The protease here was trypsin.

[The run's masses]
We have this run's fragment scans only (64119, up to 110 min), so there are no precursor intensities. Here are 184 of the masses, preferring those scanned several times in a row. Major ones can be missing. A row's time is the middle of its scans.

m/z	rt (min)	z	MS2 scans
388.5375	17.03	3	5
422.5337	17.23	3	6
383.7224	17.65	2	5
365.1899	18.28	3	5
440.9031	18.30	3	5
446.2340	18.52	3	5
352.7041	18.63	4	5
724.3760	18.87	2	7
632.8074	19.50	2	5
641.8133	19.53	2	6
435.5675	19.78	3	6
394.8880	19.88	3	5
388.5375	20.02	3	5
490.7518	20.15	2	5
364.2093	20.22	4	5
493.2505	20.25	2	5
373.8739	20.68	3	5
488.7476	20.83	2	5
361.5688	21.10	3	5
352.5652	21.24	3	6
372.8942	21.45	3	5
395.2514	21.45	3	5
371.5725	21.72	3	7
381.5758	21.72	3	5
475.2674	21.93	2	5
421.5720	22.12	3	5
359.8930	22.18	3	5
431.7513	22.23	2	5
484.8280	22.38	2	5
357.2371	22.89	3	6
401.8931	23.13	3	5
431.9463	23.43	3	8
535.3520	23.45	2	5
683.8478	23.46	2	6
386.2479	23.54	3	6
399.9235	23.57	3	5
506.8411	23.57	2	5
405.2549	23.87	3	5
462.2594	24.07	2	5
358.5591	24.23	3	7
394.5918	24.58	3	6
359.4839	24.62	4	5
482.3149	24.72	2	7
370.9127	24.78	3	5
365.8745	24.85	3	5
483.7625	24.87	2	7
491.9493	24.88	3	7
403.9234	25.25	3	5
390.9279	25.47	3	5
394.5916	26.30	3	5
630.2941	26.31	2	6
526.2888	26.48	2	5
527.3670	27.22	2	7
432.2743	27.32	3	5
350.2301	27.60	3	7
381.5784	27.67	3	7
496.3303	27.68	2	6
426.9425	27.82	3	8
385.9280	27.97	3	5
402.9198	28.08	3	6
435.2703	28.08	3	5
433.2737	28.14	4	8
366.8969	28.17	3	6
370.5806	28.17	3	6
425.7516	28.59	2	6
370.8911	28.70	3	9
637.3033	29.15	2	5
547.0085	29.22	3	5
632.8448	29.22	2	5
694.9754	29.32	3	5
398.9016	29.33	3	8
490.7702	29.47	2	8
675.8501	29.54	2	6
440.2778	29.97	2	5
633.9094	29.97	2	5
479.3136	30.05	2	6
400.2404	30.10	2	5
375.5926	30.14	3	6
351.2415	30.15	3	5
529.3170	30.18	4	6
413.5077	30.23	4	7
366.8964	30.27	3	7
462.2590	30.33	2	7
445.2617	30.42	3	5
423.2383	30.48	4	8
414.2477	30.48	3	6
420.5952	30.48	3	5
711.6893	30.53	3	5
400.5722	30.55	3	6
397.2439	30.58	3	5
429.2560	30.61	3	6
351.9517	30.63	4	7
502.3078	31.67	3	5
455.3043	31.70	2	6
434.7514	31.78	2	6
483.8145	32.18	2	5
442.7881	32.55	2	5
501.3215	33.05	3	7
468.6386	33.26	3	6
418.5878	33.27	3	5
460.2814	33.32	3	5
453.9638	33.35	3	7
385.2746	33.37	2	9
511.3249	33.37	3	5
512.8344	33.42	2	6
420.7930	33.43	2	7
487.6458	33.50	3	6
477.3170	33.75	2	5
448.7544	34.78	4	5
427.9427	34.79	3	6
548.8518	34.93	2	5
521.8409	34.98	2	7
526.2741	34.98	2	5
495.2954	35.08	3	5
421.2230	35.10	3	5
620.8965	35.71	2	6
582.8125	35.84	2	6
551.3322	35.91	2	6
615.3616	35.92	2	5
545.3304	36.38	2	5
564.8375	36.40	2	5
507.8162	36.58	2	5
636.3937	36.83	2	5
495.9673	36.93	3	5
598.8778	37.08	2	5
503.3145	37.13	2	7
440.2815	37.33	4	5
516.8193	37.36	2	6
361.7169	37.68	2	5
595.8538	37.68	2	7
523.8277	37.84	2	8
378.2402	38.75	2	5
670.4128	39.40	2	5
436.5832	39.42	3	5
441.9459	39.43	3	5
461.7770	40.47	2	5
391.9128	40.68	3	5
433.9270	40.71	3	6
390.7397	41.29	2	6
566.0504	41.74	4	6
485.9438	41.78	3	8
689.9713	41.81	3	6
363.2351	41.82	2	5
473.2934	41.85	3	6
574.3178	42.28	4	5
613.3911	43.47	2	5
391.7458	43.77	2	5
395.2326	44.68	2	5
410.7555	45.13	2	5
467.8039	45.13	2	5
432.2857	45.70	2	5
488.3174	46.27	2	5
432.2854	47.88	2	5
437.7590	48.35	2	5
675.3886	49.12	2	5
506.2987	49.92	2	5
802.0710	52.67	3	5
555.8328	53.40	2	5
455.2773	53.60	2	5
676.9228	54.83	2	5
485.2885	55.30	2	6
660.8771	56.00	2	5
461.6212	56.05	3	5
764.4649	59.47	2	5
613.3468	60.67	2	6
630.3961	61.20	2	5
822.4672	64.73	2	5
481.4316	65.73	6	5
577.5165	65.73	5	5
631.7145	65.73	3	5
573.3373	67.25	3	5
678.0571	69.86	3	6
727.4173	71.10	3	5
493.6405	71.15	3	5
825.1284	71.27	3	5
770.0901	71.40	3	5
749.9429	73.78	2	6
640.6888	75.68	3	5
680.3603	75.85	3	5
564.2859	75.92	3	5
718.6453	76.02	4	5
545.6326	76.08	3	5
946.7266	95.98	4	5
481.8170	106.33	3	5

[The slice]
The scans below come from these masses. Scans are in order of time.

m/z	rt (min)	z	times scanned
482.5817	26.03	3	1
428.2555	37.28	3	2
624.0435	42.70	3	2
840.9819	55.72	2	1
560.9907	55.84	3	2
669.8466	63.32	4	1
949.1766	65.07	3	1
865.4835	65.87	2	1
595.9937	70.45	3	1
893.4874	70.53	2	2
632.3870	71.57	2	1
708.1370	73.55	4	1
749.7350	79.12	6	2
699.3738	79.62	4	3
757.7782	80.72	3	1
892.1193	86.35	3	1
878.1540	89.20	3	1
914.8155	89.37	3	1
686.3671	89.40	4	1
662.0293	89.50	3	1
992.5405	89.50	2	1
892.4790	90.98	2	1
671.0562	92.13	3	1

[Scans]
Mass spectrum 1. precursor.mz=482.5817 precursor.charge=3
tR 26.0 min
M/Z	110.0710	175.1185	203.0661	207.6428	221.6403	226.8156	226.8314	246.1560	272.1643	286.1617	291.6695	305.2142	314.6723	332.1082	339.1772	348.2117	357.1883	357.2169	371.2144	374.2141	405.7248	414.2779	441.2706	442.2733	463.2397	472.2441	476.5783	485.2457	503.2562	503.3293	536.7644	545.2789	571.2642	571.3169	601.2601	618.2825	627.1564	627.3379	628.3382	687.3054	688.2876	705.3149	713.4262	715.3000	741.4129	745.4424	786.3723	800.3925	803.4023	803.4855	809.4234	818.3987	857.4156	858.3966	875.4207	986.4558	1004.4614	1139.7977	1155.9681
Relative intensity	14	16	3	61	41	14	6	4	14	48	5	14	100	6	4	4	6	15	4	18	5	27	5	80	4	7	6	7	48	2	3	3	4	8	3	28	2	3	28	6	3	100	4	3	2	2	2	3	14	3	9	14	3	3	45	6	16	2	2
Matched peaks: y1 (175.1185); y2 (246.1560); y3 (374.2141); y4 (503.2562); y5 (618.2825); y6 (705.3149); y7 (818.3987); y8 (875.4207); y9 (1004.4614); b1 (442.2733); b1^2+ (221.6403); b2 (571.3169); b2^2+ (286.1617); b3 (628.3382); b3^2+ (314.6723); b4^2+ (371.2144); b6^2+ (472.2441); b7^2+ (536.7644); y3-17 (357.1883); y4-18 (485.2457); y5-17 (601.2601); y6-18 (687.3054); y6-17 (688.2876); y7-18 (800.3925); y8-18 (857.4156); y8-17 (858.3966); y9-18 (986.4558); b5-18^2+ (405.7248); b6-18^2+ (463.2397); a1 (414.2779); prec-18^3+ (476.5783); internal SD (203.0661); internal SDE (332.1082); H immonium (110.0710); whole tag (305.2142)
Best candidate: (tmtpro)-HEGLSDEQAR
Probability correct: 99%

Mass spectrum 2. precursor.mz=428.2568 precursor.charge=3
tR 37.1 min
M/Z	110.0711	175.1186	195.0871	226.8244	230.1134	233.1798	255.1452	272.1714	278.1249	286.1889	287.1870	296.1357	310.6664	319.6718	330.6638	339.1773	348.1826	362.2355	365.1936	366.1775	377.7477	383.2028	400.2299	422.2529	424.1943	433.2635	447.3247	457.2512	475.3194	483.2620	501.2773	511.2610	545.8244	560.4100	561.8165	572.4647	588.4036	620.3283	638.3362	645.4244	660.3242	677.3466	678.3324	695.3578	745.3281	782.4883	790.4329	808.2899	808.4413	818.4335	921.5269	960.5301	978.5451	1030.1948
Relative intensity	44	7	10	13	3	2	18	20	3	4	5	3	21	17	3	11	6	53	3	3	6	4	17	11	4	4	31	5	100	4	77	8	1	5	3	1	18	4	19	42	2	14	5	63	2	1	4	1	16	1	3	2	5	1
Matched peaks: y1 (175.1186); y2 (272.1714); y3 (400.2299); y4 (501.2773); y5 (638.3362); y5^2+ (319.6718); y6 (695.3578); y6^2+ (348.1826); y7 (808.4413); y8 (921.5269); b1 (362.2355); b2 (475.3194); b3 (588.4036); b4 (645.4244); b5 (782.4883); y2-17 (255.1452); y3-17 (383.2028); y4-18 (483.2620); y5-18 (620.3283); y5-18^2+ (310.6664); y6-18 (677.3466); y6-17 (678.3324); y6-18^2+ (339.1773); y7-18 (790.4329); b6-18^2+ (433.2635); b8-18^2+ (545.8244); a2 (447.3247); a3 (560.4100); prec-18^3+ (422.2529); internal GH (195.0871); internal TQ (230.1134); internal GHT-18 (278.1249); internal GHT (296.1357); internal GHTQ (424.1943); H immonium (110.0711)
Best candidate: (tmtpro)-GLIGHTQPR
Probability correct: 99%

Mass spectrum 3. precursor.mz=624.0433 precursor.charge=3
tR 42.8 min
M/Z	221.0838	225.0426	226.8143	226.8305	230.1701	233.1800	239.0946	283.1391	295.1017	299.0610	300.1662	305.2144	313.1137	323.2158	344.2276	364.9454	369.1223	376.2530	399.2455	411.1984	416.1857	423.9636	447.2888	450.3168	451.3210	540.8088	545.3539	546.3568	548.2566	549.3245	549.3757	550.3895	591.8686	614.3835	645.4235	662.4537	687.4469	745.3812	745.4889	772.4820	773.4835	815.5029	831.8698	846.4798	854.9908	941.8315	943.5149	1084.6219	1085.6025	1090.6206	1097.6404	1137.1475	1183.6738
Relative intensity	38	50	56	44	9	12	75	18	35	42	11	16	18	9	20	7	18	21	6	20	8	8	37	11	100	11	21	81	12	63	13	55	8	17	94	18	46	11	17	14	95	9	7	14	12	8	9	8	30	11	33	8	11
Matched peaks: y1 (451.3210); y2 (550.3895); y3 (687.4469); y3^2+ (344.2276); y4 (815.5029); y7 (1097.6404); y7^2+ (549.3245); b1 (376.2530); b2 (447.2888); b3 (546.3568); b4 (645.4235); b5 (773.4835); b9 (1183.6738); y7-17^2+ (540.8088); a5 (745.4889); internal QPG (283.1391); internal QPGQ (411.1984); internal PGQQH (548.2566); whole tag (305.2144)
Best candidate: (tmtpro)-AAVVQPGQQHVK(tmtpro)
Probability correct: 99%

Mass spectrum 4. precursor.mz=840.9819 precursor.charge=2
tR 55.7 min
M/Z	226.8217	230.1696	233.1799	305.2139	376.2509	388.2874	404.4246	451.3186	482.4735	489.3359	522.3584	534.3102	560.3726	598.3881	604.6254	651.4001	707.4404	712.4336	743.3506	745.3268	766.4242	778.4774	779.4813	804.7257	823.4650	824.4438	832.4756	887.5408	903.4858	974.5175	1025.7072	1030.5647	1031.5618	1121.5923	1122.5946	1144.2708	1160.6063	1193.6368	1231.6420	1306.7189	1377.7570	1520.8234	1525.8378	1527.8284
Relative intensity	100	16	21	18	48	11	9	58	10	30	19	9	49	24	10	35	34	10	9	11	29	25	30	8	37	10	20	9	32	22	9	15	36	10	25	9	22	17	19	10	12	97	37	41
Matched peaks: y1 (451.3186); y2 (522.3584); y3 (651.4001); y4 (766.4242); y5 (903.4858); y6 (974.5175); y7 (1121.5923); b1 (376.2509); b2 (489.3359); b3 (560.3726); b4 (707.4404); b5 (778.4774); b7 (1030.5647); prec-17^2+ (832.4756); whole tag (305.2139)
Best candidate: (tmtpro)-ALAFAHDEAK(tmtpro)
Probability correct: 99%

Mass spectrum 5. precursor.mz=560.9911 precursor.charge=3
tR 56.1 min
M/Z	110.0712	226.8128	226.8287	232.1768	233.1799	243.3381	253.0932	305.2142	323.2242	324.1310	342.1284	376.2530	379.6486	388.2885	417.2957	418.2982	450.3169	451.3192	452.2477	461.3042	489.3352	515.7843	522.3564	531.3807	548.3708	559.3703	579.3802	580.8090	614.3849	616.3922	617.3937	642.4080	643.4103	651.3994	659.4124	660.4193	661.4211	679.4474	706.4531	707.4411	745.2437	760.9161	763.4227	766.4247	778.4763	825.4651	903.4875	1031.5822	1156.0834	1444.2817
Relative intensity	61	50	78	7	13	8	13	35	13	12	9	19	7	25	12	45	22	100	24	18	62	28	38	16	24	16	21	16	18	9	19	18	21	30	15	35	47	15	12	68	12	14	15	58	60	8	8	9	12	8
Same neutral mass as scan 4, in a different charge state and at about the same time. Shared peaks include that scan's b2, b4, b5, y1, y2, y3, y4 and y5.
Matched peaks: y1 (451.3192); y2 (522.3564); y3 (651.3994); y4 (766.4247); y5 (903.4875); y5^2+ (452.2477); b1 (376.2530); b2 (489.3352); b4 (707.4411); b5 (778.4763); b7^2+ (515.7843); a4 (679.4474); internal HD (253.0932); internal AHD (324.1310); H immonium (110.0712); whole tag (305.2142)
Best candidate: (tmtpro)-ALAFAHDEAK(tmtpro)
Probability correct: 99%

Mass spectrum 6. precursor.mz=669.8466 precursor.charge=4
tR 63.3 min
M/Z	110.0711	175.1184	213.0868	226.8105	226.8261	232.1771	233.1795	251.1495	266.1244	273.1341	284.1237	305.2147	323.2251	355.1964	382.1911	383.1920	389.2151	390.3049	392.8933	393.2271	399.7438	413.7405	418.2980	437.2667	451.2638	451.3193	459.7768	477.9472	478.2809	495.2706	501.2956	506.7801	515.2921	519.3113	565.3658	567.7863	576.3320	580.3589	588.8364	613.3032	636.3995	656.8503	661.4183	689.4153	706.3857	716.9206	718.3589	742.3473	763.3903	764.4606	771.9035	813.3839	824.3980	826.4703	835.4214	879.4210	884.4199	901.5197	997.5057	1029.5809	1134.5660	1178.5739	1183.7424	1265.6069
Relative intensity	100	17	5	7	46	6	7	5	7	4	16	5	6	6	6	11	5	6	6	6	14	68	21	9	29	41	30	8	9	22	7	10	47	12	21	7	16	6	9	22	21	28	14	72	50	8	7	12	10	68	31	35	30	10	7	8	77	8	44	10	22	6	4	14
Matched peaks: y1 (175.1184); y3 (389.2151); y5 (613.3032); y6 (742.3473); y7 (813.3839); y8 (884.4199); y9 (997.5057); y10 (1134.5660); y10^2+ (567.7863); y11 (1265.6069); y13^2+ (718.3589); y15^2+ (824.3980); b1 (418.2980); b2 (565.3658); b3 (636.3995); b4 (764.4606); b5 (901.5197); b5^2+ (451.2638); b6 (1029.5809); b6^2+ (515.2921); b9^2+ (656.8503); b10^2+ (706.3857); b11^2+ (771.9035); b18^3+ (763.3903); y16-18^2+ (879.4210); b6-17^2+ (506.7801); a1 (390.3049); internal PD (213.0868); internal HL (251.1495); internal QH (266.1244); internal PDA (284.1237); internal MHL (382.1911); internal PDAV (383.1920); internal HLAA (393.2271); H immonium (110.0711); whole tag (305.2147)
Best candidate: (tmtpro)-IFAQHQPDAVMHLAAESHVDR
Probability correct: 99%

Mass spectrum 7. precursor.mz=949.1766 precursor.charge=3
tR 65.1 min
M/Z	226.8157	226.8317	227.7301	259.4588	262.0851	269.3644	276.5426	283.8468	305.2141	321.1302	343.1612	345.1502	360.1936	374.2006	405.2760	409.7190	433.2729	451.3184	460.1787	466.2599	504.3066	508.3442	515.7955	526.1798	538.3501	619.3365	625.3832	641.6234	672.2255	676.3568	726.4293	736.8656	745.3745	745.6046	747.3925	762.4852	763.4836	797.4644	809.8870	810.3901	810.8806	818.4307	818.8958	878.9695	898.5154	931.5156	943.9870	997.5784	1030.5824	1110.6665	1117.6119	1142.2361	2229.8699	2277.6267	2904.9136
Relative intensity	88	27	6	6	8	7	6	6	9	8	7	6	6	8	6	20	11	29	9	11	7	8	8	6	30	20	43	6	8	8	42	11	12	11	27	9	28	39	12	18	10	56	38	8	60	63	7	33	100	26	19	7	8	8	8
Matched peaks: y1 (451.3184); y2 (538.3501); y3 (625.3832); y4 (726.4293); y5 (797.4644); y6 (898.5154); y7 (997.5784); y8 (1110.6665); b1 (433.2729); b2 (504.3066); b3 (619.3365); b4 (676.3568); b5 (747.3925); b6 (818.4307); b7 (931.5156); b8 (1030.5824); b9 (1117.6119); a1 (405.2760); internal NM(ox) (262.0851); internal M(ox)VL (360.1936); whole tag (305.2141)
Best candidate: (tmtpro)-QADGAALVSSGNNM(ox)VLVTATSSK(tmtpro)
Probability correct: 99%

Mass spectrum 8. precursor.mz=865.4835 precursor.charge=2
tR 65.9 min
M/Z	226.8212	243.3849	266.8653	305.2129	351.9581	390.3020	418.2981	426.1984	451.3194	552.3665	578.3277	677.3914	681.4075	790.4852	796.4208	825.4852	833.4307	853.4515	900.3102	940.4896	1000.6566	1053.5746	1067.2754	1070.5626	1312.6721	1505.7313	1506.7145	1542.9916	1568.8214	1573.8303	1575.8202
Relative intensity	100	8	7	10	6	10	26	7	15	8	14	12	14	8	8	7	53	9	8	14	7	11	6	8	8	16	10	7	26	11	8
Matched peaks: y1 (451.3194); y2 (552.3665); y3 (681.4075); y5 (853.4515); y6 (940.4896); y7 (1053.5746); y9 (1312.6721); b1 (418.2981); b2 (578.3277); b3 (677.3914); b4 (790.4852); a1 (390.3020); whole tag (305.2129)
Best candidate: (tmtpro)-LC(cam)VLSGDETK(tmtpro)
Probability correct: 99%

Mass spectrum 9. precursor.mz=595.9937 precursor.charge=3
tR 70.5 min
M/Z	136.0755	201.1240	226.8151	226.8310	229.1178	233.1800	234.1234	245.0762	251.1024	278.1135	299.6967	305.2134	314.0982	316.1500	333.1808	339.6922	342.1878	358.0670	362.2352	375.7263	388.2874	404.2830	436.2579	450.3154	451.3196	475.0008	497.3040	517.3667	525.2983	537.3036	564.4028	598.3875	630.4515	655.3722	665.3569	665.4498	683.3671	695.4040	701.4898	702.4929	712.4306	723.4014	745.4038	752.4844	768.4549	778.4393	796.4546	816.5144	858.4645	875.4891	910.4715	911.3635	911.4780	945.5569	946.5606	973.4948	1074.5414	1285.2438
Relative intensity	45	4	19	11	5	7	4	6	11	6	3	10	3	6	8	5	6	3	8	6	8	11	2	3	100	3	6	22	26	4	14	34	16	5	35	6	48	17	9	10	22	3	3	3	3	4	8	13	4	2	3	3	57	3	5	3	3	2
Matched peaks: y1 (451.3196); y2 (598.3875); y2^2+ (299.6967); y3 (712.4306); y4 (875.4891); b1 (362.2352); b2 (525.2983); b4 (683.3671); b5 (796.4546); b6 (911.4780); b7 (1074.5414); y3-17 (695.4040); y4-17 (858.4645); y5-17 (973.4948); b4-18 (665.3569); b5-18 (778.4393); a2 (497.3040); a4 (655.3722); a5 (768.4549); internal SL (201.1240); internal LD (229.1178); internal YN (278.1135); internal SLD (316.1500); Y immonium (136.0755); whole tag (305.2134)
Best candidate: (tmtpro)-GYASLDYNFK(tmtpro)
Probability correct: 99%
Apparently also in the isolation window: (tmtpro)-VLLADESSTIK(tmtpro) (3+), giving b2 (517.3667); y2 (564.4028); b3 (630.4515); y3 (665.4498); b4 (701.4898); y4 (752.4844); b5 (816.5144); b6 (945.5569)

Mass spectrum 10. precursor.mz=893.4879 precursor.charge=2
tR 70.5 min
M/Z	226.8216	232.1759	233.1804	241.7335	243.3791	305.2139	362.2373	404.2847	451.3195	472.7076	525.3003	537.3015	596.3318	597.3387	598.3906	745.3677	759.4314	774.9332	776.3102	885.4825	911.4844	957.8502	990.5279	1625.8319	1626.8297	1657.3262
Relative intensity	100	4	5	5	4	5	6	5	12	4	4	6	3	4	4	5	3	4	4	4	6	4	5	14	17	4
Same neutral mass as scan 9, at another charge and at about the same time. Shared peaks include that scan's b1, b2, b6, y1 and y2.
Matched peaks: y1 (451.3195); y2 (598.3906); y5 (990.5279); b1 (362.2373); b2 (525.3003); b3 (596.3318); b6 (911.4844); whole tag (305.2139)
Best candidate: (tmtpro)-GYASLDYNFK(tmtpro)
Probability correct: 99%

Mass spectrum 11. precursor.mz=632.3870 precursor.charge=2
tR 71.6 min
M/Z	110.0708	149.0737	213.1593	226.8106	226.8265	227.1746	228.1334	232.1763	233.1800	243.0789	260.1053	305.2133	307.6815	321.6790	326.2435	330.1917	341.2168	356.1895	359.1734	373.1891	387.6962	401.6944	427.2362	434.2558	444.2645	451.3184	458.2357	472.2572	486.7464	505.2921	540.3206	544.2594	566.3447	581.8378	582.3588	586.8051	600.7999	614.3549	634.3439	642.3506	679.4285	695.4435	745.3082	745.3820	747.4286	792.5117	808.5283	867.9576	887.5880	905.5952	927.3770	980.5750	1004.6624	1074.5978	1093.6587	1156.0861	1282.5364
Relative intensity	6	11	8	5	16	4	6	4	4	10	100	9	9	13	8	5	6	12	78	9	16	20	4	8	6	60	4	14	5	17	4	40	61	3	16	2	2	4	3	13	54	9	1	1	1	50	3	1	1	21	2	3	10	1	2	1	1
Matched peaks: y1 (451.3184); y2 (566.3447); y3 (679.4285); y4 (792.5117); y5 (905.5952); y6 (1004.6624); b2 (260.1053); b3 (359.1734); b4 (472.2572); y5-18 (887.5880); b2-17 (243.0789); a4 (444.2645); internal VI (213.1593); internal IL (227.1746); internal QV (228.1334); internal VIL (326.2435); internal QVI (341.2168); whole tag (305.2133)
Best candidate: MQVILLDK(tmtpro)
Probability correct: 99%

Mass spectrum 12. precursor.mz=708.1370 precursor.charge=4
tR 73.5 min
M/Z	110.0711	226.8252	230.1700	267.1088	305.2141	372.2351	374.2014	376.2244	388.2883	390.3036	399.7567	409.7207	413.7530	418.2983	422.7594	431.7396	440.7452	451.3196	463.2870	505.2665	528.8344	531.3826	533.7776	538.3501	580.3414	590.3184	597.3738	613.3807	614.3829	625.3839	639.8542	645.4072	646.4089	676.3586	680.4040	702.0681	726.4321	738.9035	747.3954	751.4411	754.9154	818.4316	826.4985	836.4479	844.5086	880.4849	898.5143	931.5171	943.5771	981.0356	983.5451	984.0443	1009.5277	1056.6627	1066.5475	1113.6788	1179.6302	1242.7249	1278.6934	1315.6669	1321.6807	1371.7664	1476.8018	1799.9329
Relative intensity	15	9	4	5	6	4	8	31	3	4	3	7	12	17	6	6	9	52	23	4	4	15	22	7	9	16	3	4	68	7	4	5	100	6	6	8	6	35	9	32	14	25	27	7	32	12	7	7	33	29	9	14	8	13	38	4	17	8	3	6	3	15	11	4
Compared with scan 7, the neutral mass is about 15.99 Da lighter. Shared peaks include that scan's b5, b6, b7, y1, y2, y3, y4 and y6.
Matched peaks: y1 (451.3196); y2 (538.3501); y3 (625.3839); y4 (726.4321); y6 (898.5143); y15 (1799.9329); b4 (676.3586); b5 (747.3954); b6 (818.4316); b7 (931.5171); whole tag (305.2141)
Best candidate: (tmtpro)-QADGAALVSSGNNMVLVTATSSK(tmtpro)
Probability correct: 90%
Apparently also in the isolation window: (tmtpro)-LLDPTVIGEEHYK(tmtpro) (3+), giving b2 (531.3826); y2 (614.3829); b3 (646.4089); y3 (751.4411); b5 (844.5086); y4 (880.4849); b6 (943.5771); y5 (1009.5277); b7 (1056.6627); y6 (1066.5475); b8 (1113.6788); y7 (1179.6302); b9 (1242.7249); y8 (1278.6934); b10 (1371.7664); y10 (1476.8018)

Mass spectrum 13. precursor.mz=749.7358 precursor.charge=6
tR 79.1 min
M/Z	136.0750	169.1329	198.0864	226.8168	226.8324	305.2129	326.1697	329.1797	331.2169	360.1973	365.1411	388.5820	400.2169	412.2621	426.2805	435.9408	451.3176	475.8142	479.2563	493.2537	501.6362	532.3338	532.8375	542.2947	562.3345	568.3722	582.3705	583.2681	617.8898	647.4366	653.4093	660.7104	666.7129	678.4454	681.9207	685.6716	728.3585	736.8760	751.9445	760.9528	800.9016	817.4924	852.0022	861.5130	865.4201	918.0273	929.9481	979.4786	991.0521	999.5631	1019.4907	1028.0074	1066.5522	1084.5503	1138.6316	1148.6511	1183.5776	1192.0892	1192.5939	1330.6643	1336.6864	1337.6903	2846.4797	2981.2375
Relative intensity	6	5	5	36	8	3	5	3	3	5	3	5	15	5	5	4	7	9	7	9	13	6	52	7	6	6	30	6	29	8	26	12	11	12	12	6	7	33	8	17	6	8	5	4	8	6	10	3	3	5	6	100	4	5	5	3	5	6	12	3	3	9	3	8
Matched peaks: y2 (331.2169); y9^2+ (542.2947); y12^2+ (736.8760); y13^2+ (800.9016); y14^2+ (865.4201); y15^2+ (929.9481); y16^2+ (979.4786); y17^2+ (1028.0074); y17^3+ (685.6716); y18^2+ (1084.5503); y20^2+ (1192.0892); b3^2+ (426.2805); b4^2+ (475.8142); b5^2+ (532.8375); b6^2+ (582.3705); b7^2+ (617.8898); b8^2+ (653.4093); b9^2+ (681.9207); b11^2+ (760.9528); b12^2+ (817.4924); b14^2+ (918.0273); b15^2+ (999.5631); y9-17 (1066.5522); y12-17^2+ (728.3585); y17-17^2+ (1019.4907); y20-17^2+ (1183.5776); b11-18^2+ (751.9445); b13-18^2+ (852.0022); b15-17^2+ (991.0521); internal PVE (326.1697); internal INT (329.1797); internal SNY (365.1411); internal PVEEQ (583.2681); Y immonium (136.0750); whole tag (305.2129); y20^2+ M+1 (1192.5939)
Best candidate: (tmtpro)-K(tmtpro)GGVNVAAGTGISNYINTIPVEEQPEYPGNLELERR
Probability correct: 99%

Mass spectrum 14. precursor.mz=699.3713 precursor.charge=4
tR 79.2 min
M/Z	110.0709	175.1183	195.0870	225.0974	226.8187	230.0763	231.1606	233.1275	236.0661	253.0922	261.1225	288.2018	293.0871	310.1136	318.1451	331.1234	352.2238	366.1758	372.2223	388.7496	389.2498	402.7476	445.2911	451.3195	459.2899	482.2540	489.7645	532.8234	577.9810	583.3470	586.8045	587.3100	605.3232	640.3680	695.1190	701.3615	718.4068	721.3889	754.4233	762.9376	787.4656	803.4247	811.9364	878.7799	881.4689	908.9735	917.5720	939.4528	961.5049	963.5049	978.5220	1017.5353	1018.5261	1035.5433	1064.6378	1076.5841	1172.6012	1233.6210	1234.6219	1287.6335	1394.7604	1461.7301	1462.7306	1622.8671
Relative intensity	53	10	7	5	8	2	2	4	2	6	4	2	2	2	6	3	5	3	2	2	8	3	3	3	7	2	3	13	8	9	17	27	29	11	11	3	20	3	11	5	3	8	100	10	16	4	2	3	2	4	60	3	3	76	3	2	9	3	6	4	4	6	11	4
Matched peaks: y1 (175.1183); y2 (288.2018); y3 (389.2498); y5 (605.3232); y6 (718.4068); y7 (881.4689); y8 (978.5220); y8^2+ (489.7645); y9 (1035.5433); y10 (1172.6012); y10^2+ (586.8045); y11 (1287.6335); y16^2+ (939.4528); b1^2+ (231.1606); b3^2+ (352.2238); b4^2+ (402.7476); b5 (917.5720); b5^2+ (459.2899); b6 (1064.6378); b6^2+ (532.8234); b7^2+ (583.3470); b8^2+ (640.3680); b9 (1394.7604); b10^2+ (754.4233); b11 (1622.8671); b11^2+ (811.9364); b12^3+ (587.3100); b13^2+ (908.9735); y3-17 (372.2223); y9-18 (1017.5353); y9-17 (1018.5261); b4-17 (787.4656); b11-17^2+ (803.4247); prec-17^4+ (695.1190); internal HG (195.0870); internal DH-28 (225.0974); internal ND (230.0763); internal PY-28 (233.1275); internal DH (253.0922); internal PY (261.1225); internal DHG (310.1136); internal GPY (318.1451); internal TND (331.1234); internal LDH (366.1758); H immonium (110.0709)
Best candidate: (tmtpro)-RIETLFTNDLDHGPYISETLR
Probability correct: 99%

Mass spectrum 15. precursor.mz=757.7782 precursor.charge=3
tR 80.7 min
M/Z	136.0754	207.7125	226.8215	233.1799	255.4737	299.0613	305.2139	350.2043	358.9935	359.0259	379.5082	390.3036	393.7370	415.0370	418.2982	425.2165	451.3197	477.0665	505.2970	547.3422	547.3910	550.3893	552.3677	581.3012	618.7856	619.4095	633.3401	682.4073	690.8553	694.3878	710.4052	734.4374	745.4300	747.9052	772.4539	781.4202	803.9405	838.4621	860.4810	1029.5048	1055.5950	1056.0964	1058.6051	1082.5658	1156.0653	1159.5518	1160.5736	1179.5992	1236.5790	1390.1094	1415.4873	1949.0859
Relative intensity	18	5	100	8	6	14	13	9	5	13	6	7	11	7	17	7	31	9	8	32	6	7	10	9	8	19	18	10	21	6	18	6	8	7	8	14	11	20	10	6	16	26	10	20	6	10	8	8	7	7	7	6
Matched peaks: y1 (451.3197); y2 (552.3677); y9^2+ (682.4073); b9^2+ (633.3401); b10^2+ (690.8553); b12^2+ (803.9405); b13^2+ (860.4810); whole tag (305.2139)
Best candidate: (tmtpro)-SFGGVRLEDDILITK(tmtpro)
Probability correct: 85%

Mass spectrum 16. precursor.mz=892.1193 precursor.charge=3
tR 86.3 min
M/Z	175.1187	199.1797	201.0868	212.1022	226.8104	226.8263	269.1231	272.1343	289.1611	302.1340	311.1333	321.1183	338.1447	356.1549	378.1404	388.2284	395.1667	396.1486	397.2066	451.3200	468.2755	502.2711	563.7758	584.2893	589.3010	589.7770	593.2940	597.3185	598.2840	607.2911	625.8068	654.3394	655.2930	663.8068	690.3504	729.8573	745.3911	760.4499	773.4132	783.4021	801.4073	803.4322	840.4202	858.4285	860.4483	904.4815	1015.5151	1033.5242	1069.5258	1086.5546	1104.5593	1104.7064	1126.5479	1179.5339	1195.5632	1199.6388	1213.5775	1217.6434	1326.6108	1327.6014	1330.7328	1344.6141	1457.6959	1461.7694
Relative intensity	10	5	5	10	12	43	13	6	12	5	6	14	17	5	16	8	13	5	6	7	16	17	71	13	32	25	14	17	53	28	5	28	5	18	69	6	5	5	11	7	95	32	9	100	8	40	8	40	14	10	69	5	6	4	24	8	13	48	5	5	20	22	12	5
Matched peaks: y1 (175.1187); y2 (289.1611); y3 (388.2284); y4 (502.2711); y5 (589.3010); y6 (690.3504); y7 (803.4322); y8 (904.4815); y9 (1033.5242); y10 (1104.5593); y11 (1217.6434); y12 (1330.7328); y13 (1461.7694); b1 (468.2755); b2 (597.3185); b3 (654.3394); b4 (801.4073); b5 (858.4285); b7 (1069.5258); b8 (1126.5479); b9 (1213.5775); b10 (1344.6141); b11 (1457.6959); y2-17 (272.1343); y9-18 (1015.5151); y10-18 (1086.5546); y11-18 (1199.6388); b4-18 (783.4021); b5-18 (840.4202); b9-18 (1195.5632); b10-18 (1326.6108); b10-17 (1327.6014); a4 (773.4132); internal AE (201.0868); internal PN (212.1022); internal GPN (269.1231); internal AET (302.1340); internal PNGS (356.1549)
Best candidate: (tmtpro)-YEGFGPNGSMIIAETLTSNVNR
Probability correct: 99%

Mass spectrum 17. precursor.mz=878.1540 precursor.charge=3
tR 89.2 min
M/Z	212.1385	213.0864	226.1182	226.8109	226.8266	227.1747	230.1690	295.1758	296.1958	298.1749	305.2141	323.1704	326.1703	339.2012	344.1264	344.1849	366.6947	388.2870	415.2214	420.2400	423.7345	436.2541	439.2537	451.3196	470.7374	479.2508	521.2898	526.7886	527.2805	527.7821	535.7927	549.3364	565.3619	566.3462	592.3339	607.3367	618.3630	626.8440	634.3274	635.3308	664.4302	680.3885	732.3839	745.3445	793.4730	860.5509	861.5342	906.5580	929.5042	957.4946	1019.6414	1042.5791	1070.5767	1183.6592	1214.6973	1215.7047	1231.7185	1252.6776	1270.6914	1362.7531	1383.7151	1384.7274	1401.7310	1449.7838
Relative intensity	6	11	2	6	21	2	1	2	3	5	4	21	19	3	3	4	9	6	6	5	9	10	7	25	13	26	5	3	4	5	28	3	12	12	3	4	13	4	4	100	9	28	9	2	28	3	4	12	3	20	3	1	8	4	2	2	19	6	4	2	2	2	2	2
Matched peaks: y1 (451.3196); y2 (566.3462); y3 (680.3885); y4 (793.4730); y5 (906.5580); y6 (1019.6414); y8 (1231.7185); y9 (1362.7531); y10 (1449.7838); b1 (420.2400); b2 (521.2898); b3 (635.3308); b4 (732.3839); b6 (957.4946); b7 (1070.5767); b8 (1183.6592); b9 (1270.6914); b10 (1401.7310); y8-17 (1214.6973); b9-18 (1252.6776); b10-18 (1383.7151); a3 (607.3367); a6 (929.5042); a7 (1042.5791); internal PD (213.0864); internal PQ (226.1182); internal LL (227.1747); internal PPQ (323.1704); internal PDI (326.1703); internal PQL (339.2012); internal MPD (344.1264); internal PPQL (436.2541); internal PDII (439.2537); internal PPQLL (549.3364); whole tag (305.2141); y8-17 M+1 (1215.7047); b10-18 M+1 (1384.7274)
Best candidate: (tmtpro)-DTNPPQLLSMPDIILNDK(tmtpro)
Probability correct: 99%

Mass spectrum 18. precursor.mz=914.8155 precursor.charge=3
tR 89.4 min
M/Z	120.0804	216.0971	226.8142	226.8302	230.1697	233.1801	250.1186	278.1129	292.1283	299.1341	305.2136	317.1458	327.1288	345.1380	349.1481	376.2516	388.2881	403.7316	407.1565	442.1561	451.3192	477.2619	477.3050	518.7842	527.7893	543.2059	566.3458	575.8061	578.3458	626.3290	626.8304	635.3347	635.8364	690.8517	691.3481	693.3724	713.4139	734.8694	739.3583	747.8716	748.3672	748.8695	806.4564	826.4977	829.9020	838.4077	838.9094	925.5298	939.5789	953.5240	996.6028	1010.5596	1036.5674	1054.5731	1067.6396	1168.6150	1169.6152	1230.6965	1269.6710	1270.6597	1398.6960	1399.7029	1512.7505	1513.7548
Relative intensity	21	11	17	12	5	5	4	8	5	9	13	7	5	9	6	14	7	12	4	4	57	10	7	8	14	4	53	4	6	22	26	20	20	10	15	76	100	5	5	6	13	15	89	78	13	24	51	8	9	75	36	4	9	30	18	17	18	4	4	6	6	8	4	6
Matched peaks: y1 (451.3192); y2 (566.3458); y3 (713.4139); y4 (826.4977); y5 (939.5789); y6 (996.6028); y7 (1067.6396); y8 (1230.6965); b1 (376.2516); b3 (578.3458); b4 (693.3724); b5 (806.4564); b6 (953.5240); b7 (1054.5731); b8 (1168.6150); b9 (1269.6710); b10 (1398.6960); b11 (1512.7505); b7-18 (1036.5674); a6 (925.5298); internal TN (216.0971); internal NY-28 (250.1186); internal NY (278.1129); internal YAG (292.1283); internal TNT-18 (299.1341); internal TNT (317.1458); internal NTE-18 (327.1288); internal NTE (345.1380); internal NYA (349.1481); internal ENY (407.1565); F immonium (120.0804); whole tag (305.2136); b8 M+1 (1169.6152); b10 M+1 (1399.7029); b11 M+1 (1513.7548)
Best candidate: (tmtpro)-ATTDLFTNTENYAGIIFDK(tmtpro)
Probability correct: 90%

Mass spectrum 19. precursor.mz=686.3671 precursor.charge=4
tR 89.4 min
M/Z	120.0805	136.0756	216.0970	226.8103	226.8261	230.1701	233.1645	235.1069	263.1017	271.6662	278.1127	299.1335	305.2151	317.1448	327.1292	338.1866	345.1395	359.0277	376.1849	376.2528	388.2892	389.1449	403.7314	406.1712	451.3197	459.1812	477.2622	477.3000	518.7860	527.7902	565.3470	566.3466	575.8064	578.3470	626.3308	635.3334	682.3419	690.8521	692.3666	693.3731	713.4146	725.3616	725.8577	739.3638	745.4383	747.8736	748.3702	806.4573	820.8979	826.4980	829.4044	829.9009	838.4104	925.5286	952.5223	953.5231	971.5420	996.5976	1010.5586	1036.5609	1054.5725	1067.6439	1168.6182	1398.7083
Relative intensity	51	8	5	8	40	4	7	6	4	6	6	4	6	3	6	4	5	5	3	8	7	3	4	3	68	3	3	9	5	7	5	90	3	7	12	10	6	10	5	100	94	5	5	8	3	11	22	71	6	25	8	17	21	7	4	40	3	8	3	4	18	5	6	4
The same neutral mass as scan 18, at another charge and at about the same time. The peaks in common include scan 18's b8, b10, y1, y2, y3, y4, y6 and y7.
Matched peaks: y1 (451.3197); y2 (566.3466); y3 (713.4146); y4 (826.4980); y6 (996.5976); y7 (1067.6439); b1 (376.2528); b2 (477.3000); b3 (578.3470); b4 (693.3731); b5 (806.4573); b6 (953.5231); b7 (1054.5725); b8 (1168.6182); b10 (1398.7083); b7-18 (1036.5609); a6 (925.5286); internal TN (216.0970); internal YA (235.1069); internal FD (263.1017); internal NY (278.1127); internal TNT-18 (299.1335); internal TNT (317.1448); internal NTE-18 (327.1292); internal NTE (345.1395); internal DLF (376.1849); internal NYAG (406.1712); internal NTEN (459.1812); F immonium (120.0805); Y immonium (136.0756); whole tag (305.2151)
Best candidate: (tmtpro)-ATTDLFTNTENYAGIIFDK(tmtpro)
Probability correct: 99%

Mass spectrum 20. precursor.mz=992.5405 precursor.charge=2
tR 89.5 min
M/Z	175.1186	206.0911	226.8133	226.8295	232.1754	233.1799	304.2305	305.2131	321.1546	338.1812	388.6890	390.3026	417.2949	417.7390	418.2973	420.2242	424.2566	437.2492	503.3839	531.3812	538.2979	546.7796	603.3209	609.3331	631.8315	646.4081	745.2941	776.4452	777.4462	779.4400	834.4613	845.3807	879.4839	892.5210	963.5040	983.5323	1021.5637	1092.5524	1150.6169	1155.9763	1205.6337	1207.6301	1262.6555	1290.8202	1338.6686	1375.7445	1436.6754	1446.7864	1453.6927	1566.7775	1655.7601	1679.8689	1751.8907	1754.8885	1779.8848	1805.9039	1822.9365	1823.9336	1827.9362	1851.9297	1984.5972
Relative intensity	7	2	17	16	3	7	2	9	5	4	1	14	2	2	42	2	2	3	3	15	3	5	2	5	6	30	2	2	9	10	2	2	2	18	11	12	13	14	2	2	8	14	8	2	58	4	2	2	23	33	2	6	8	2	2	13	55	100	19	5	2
Matched peaks: y1 (175.1186); y2 (338.1812); y3 (437.2492); y4 (538.2979); y5 (609.3331); y7 (779.4400); y8 (892.5210); y9 (1021.5637); y10 (1150.6169); y11 (1207.6301); y12 (1338.6686); y13 (1453.6927); y14 (1566.7775); b1 (418.2973); b2 (531.3812); b3 (646.4081); b4 (777.4462); b5 (834.4613); b6 (963.5040); b7 (1092.5524); b8 (1205.6337); b9 (1262.6555); b10 (1375.7445); b11 (1446.7864); y2-17 (321.1546); y3-17 (420.2242); y13-17 (1436.6754); a1 (390.3026); a2 (503.3839); prec-18^2+ (983.5323); whole tag (305.2131)
Best candidate: (tmtpro)-LIDMGEEIGLATVYR
Probability correct: 99%

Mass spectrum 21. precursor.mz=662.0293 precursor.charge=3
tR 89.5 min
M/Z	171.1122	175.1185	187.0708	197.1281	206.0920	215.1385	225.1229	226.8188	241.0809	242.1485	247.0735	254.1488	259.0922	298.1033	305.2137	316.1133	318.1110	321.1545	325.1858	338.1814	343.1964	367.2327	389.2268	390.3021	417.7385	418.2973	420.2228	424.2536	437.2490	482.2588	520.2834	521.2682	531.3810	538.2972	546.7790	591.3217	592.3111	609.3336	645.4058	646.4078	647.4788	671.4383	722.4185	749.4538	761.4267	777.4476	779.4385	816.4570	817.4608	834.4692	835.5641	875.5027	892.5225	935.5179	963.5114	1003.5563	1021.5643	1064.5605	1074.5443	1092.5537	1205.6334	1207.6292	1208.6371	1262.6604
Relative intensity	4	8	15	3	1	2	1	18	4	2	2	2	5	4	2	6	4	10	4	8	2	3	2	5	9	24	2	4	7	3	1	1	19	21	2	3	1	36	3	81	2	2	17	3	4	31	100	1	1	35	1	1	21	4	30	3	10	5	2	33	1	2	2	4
Same neutral mass as scan 20, at another charge and at about the same time. The peaks in common include that scan's y2, y3, y4, y5, y7, y8, y9 and y11.
Matched peaks: y1 (175.1185); y2 (338.1814); y3 (437.2490); y4 (538.2972); y5 (609.3336); y6 (722.4185); y7 (779.4385); y8 (892.5225); y9 (1021.5643); y11 (1207.6292); b1 (418.2973); b2 (531.3810); b3 (646.4078); b4 (777.4476); b5 (834.4692); b6 (963.5114); b7 (1092.5537); b8 (1205.6334); b9 (1262.6604); y2-17 (321.1545); y3-17 (420.2228); y4-18 (520.2834); y4-17 (521.2682); y5-18 (591.3217); y5-17 (592.3111); y7-18 (761.4267); y8-17 (875.5027); y9-18 (1003.5563); b5-18 (816.4570); b7-18 (1074.5443); a1 (390.3021); a4 (749.4538); a6 (935.5179); a7 (1064.5605); internal IG (171.1122); internal GE (187.0708); internal EE-18 (241.0809); internal GLA (242.1485); internal DM (247.0735); internal EE (259.0922); internal GEE-18 (298.1033); internal GEE (316.1133); internal MGE (318.1110); internal GLAT (343.1964); whole tag (305.2137); y11 M+1 (1208.6371)
Best candidate: (tmtpro)-LIDMGEEIGLATVYR
Probability correct: 99%

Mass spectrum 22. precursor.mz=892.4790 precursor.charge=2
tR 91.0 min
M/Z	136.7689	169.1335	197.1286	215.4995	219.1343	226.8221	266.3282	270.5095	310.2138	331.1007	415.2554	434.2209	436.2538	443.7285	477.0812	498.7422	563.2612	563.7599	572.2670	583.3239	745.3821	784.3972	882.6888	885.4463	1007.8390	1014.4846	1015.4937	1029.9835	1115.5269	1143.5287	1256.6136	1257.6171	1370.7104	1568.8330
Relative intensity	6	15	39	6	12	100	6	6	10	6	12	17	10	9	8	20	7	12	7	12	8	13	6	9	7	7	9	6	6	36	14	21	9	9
Matched peaks: y2 (219.1343); y4 (415.2554); b1 (436.2538); b2 (583.3239); b4 (784.3972); b5 (885.4463); b6 (1014.4846); b7 (1143.5287); b8 (1256.6136); internal LPV (310.2138); b6 M+1 (1015.4937); b8 M+1 (1257.6171)
Best candidate: (tmtpro)-MFSNTEELLPVIS
Probability correct: 99%

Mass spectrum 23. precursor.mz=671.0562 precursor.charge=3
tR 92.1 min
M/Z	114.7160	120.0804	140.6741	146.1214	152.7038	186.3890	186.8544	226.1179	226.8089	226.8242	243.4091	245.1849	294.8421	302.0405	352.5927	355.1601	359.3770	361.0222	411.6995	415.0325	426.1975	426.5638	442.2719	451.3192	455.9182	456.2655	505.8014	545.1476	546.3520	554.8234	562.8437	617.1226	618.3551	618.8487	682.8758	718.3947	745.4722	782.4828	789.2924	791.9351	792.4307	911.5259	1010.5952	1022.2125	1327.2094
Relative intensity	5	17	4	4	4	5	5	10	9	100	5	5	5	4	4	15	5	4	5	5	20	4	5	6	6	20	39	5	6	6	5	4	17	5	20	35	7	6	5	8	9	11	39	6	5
Matched peaks: y2 (245.1849); b3 (546.3520); b5 (782.4828); b6 (911.5259); b6^2+ (456.2655); b7 (1010.5952); b7^2+ (505.8014); b9^2+ (618.3551); b10^2+ (682.8758); b11^2+ (718.3947); b12^2+ (791.9351); internal PQ (226.1179); internal PQE (355.1601); internal PQEA (426.1975); F immonium (120.0804); b12^2+ M+1 (792.4307)
Best candidate: (tmtpro)-AIGHVEVPQEAFLAIL
Probability correct: 99%

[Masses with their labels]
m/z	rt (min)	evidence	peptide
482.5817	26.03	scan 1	(tmtpro)-HEGLSDEQAR
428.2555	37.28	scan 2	(tmtpro)-GLIGHTQPR
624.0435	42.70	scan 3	(tmtpro)-AAVVQPGQQHVK(tmtpro)
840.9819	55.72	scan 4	(tmtpro)-ALAFAHDEAK(tmtpro)
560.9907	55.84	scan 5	(tmtpro)-ALAFAHDEAK(tmtpro)
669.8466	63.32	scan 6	(tmtpro)-IFAQHQPDAVMHLAAESHVDR
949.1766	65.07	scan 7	(tmtpro)-QADGAALVSSGNNM(ox)VLVTATSSK(tmtpro)
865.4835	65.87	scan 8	(tmtpro)-LC(cam)VLSGDETK(tmtpro)
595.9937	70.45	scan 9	(tmtpro)-GYASLDYNFK(tmtpro)
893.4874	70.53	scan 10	(tmtpro)-GYASLDYNFK(tmtpro)
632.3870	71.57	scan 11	MQVILLDK(tmtpro)
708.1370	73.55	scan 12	(tmtpro)-QADGAALVSSGNNMVLVTATSSK(tmtpro)
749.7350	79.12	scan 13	(tmtpro)-K(tmtpro)GGVNVAAGTGISNYINTIPVEEQPEYPGNLELERR
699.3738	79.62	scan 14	(tmtpro)-RIETLFTNDLDHGPYISETLR
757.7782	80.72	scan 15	(tmtpro)-SFGGVRLEDDILITK(tmtpro)
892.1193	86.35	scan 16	(tmtpro)-YEGFGPNGSMIIAETLTSNVNR
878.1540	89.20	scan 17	(tmtpro)-DTNPPQLLSMPDIILNDK(tmtpro)
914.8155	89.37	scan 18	(tmtpro)-ATTDLFTNTENYAGIIFDK(tmtpro)
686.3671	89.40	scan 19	(tmtpro)-ATTDLFTNTENYAGIIFDK(tmtpro)
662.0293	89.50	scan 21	(tmtpro)-LIDMGEEIGLATVYR
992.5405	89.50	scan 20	(tmtpro)-LIDMGEEIGLATVYR
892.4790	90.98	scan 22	(tmtpro)-MFSNTEELLPVIS
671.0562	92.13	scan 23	(tmtpro)-AIGHVEVPQEAFLAIL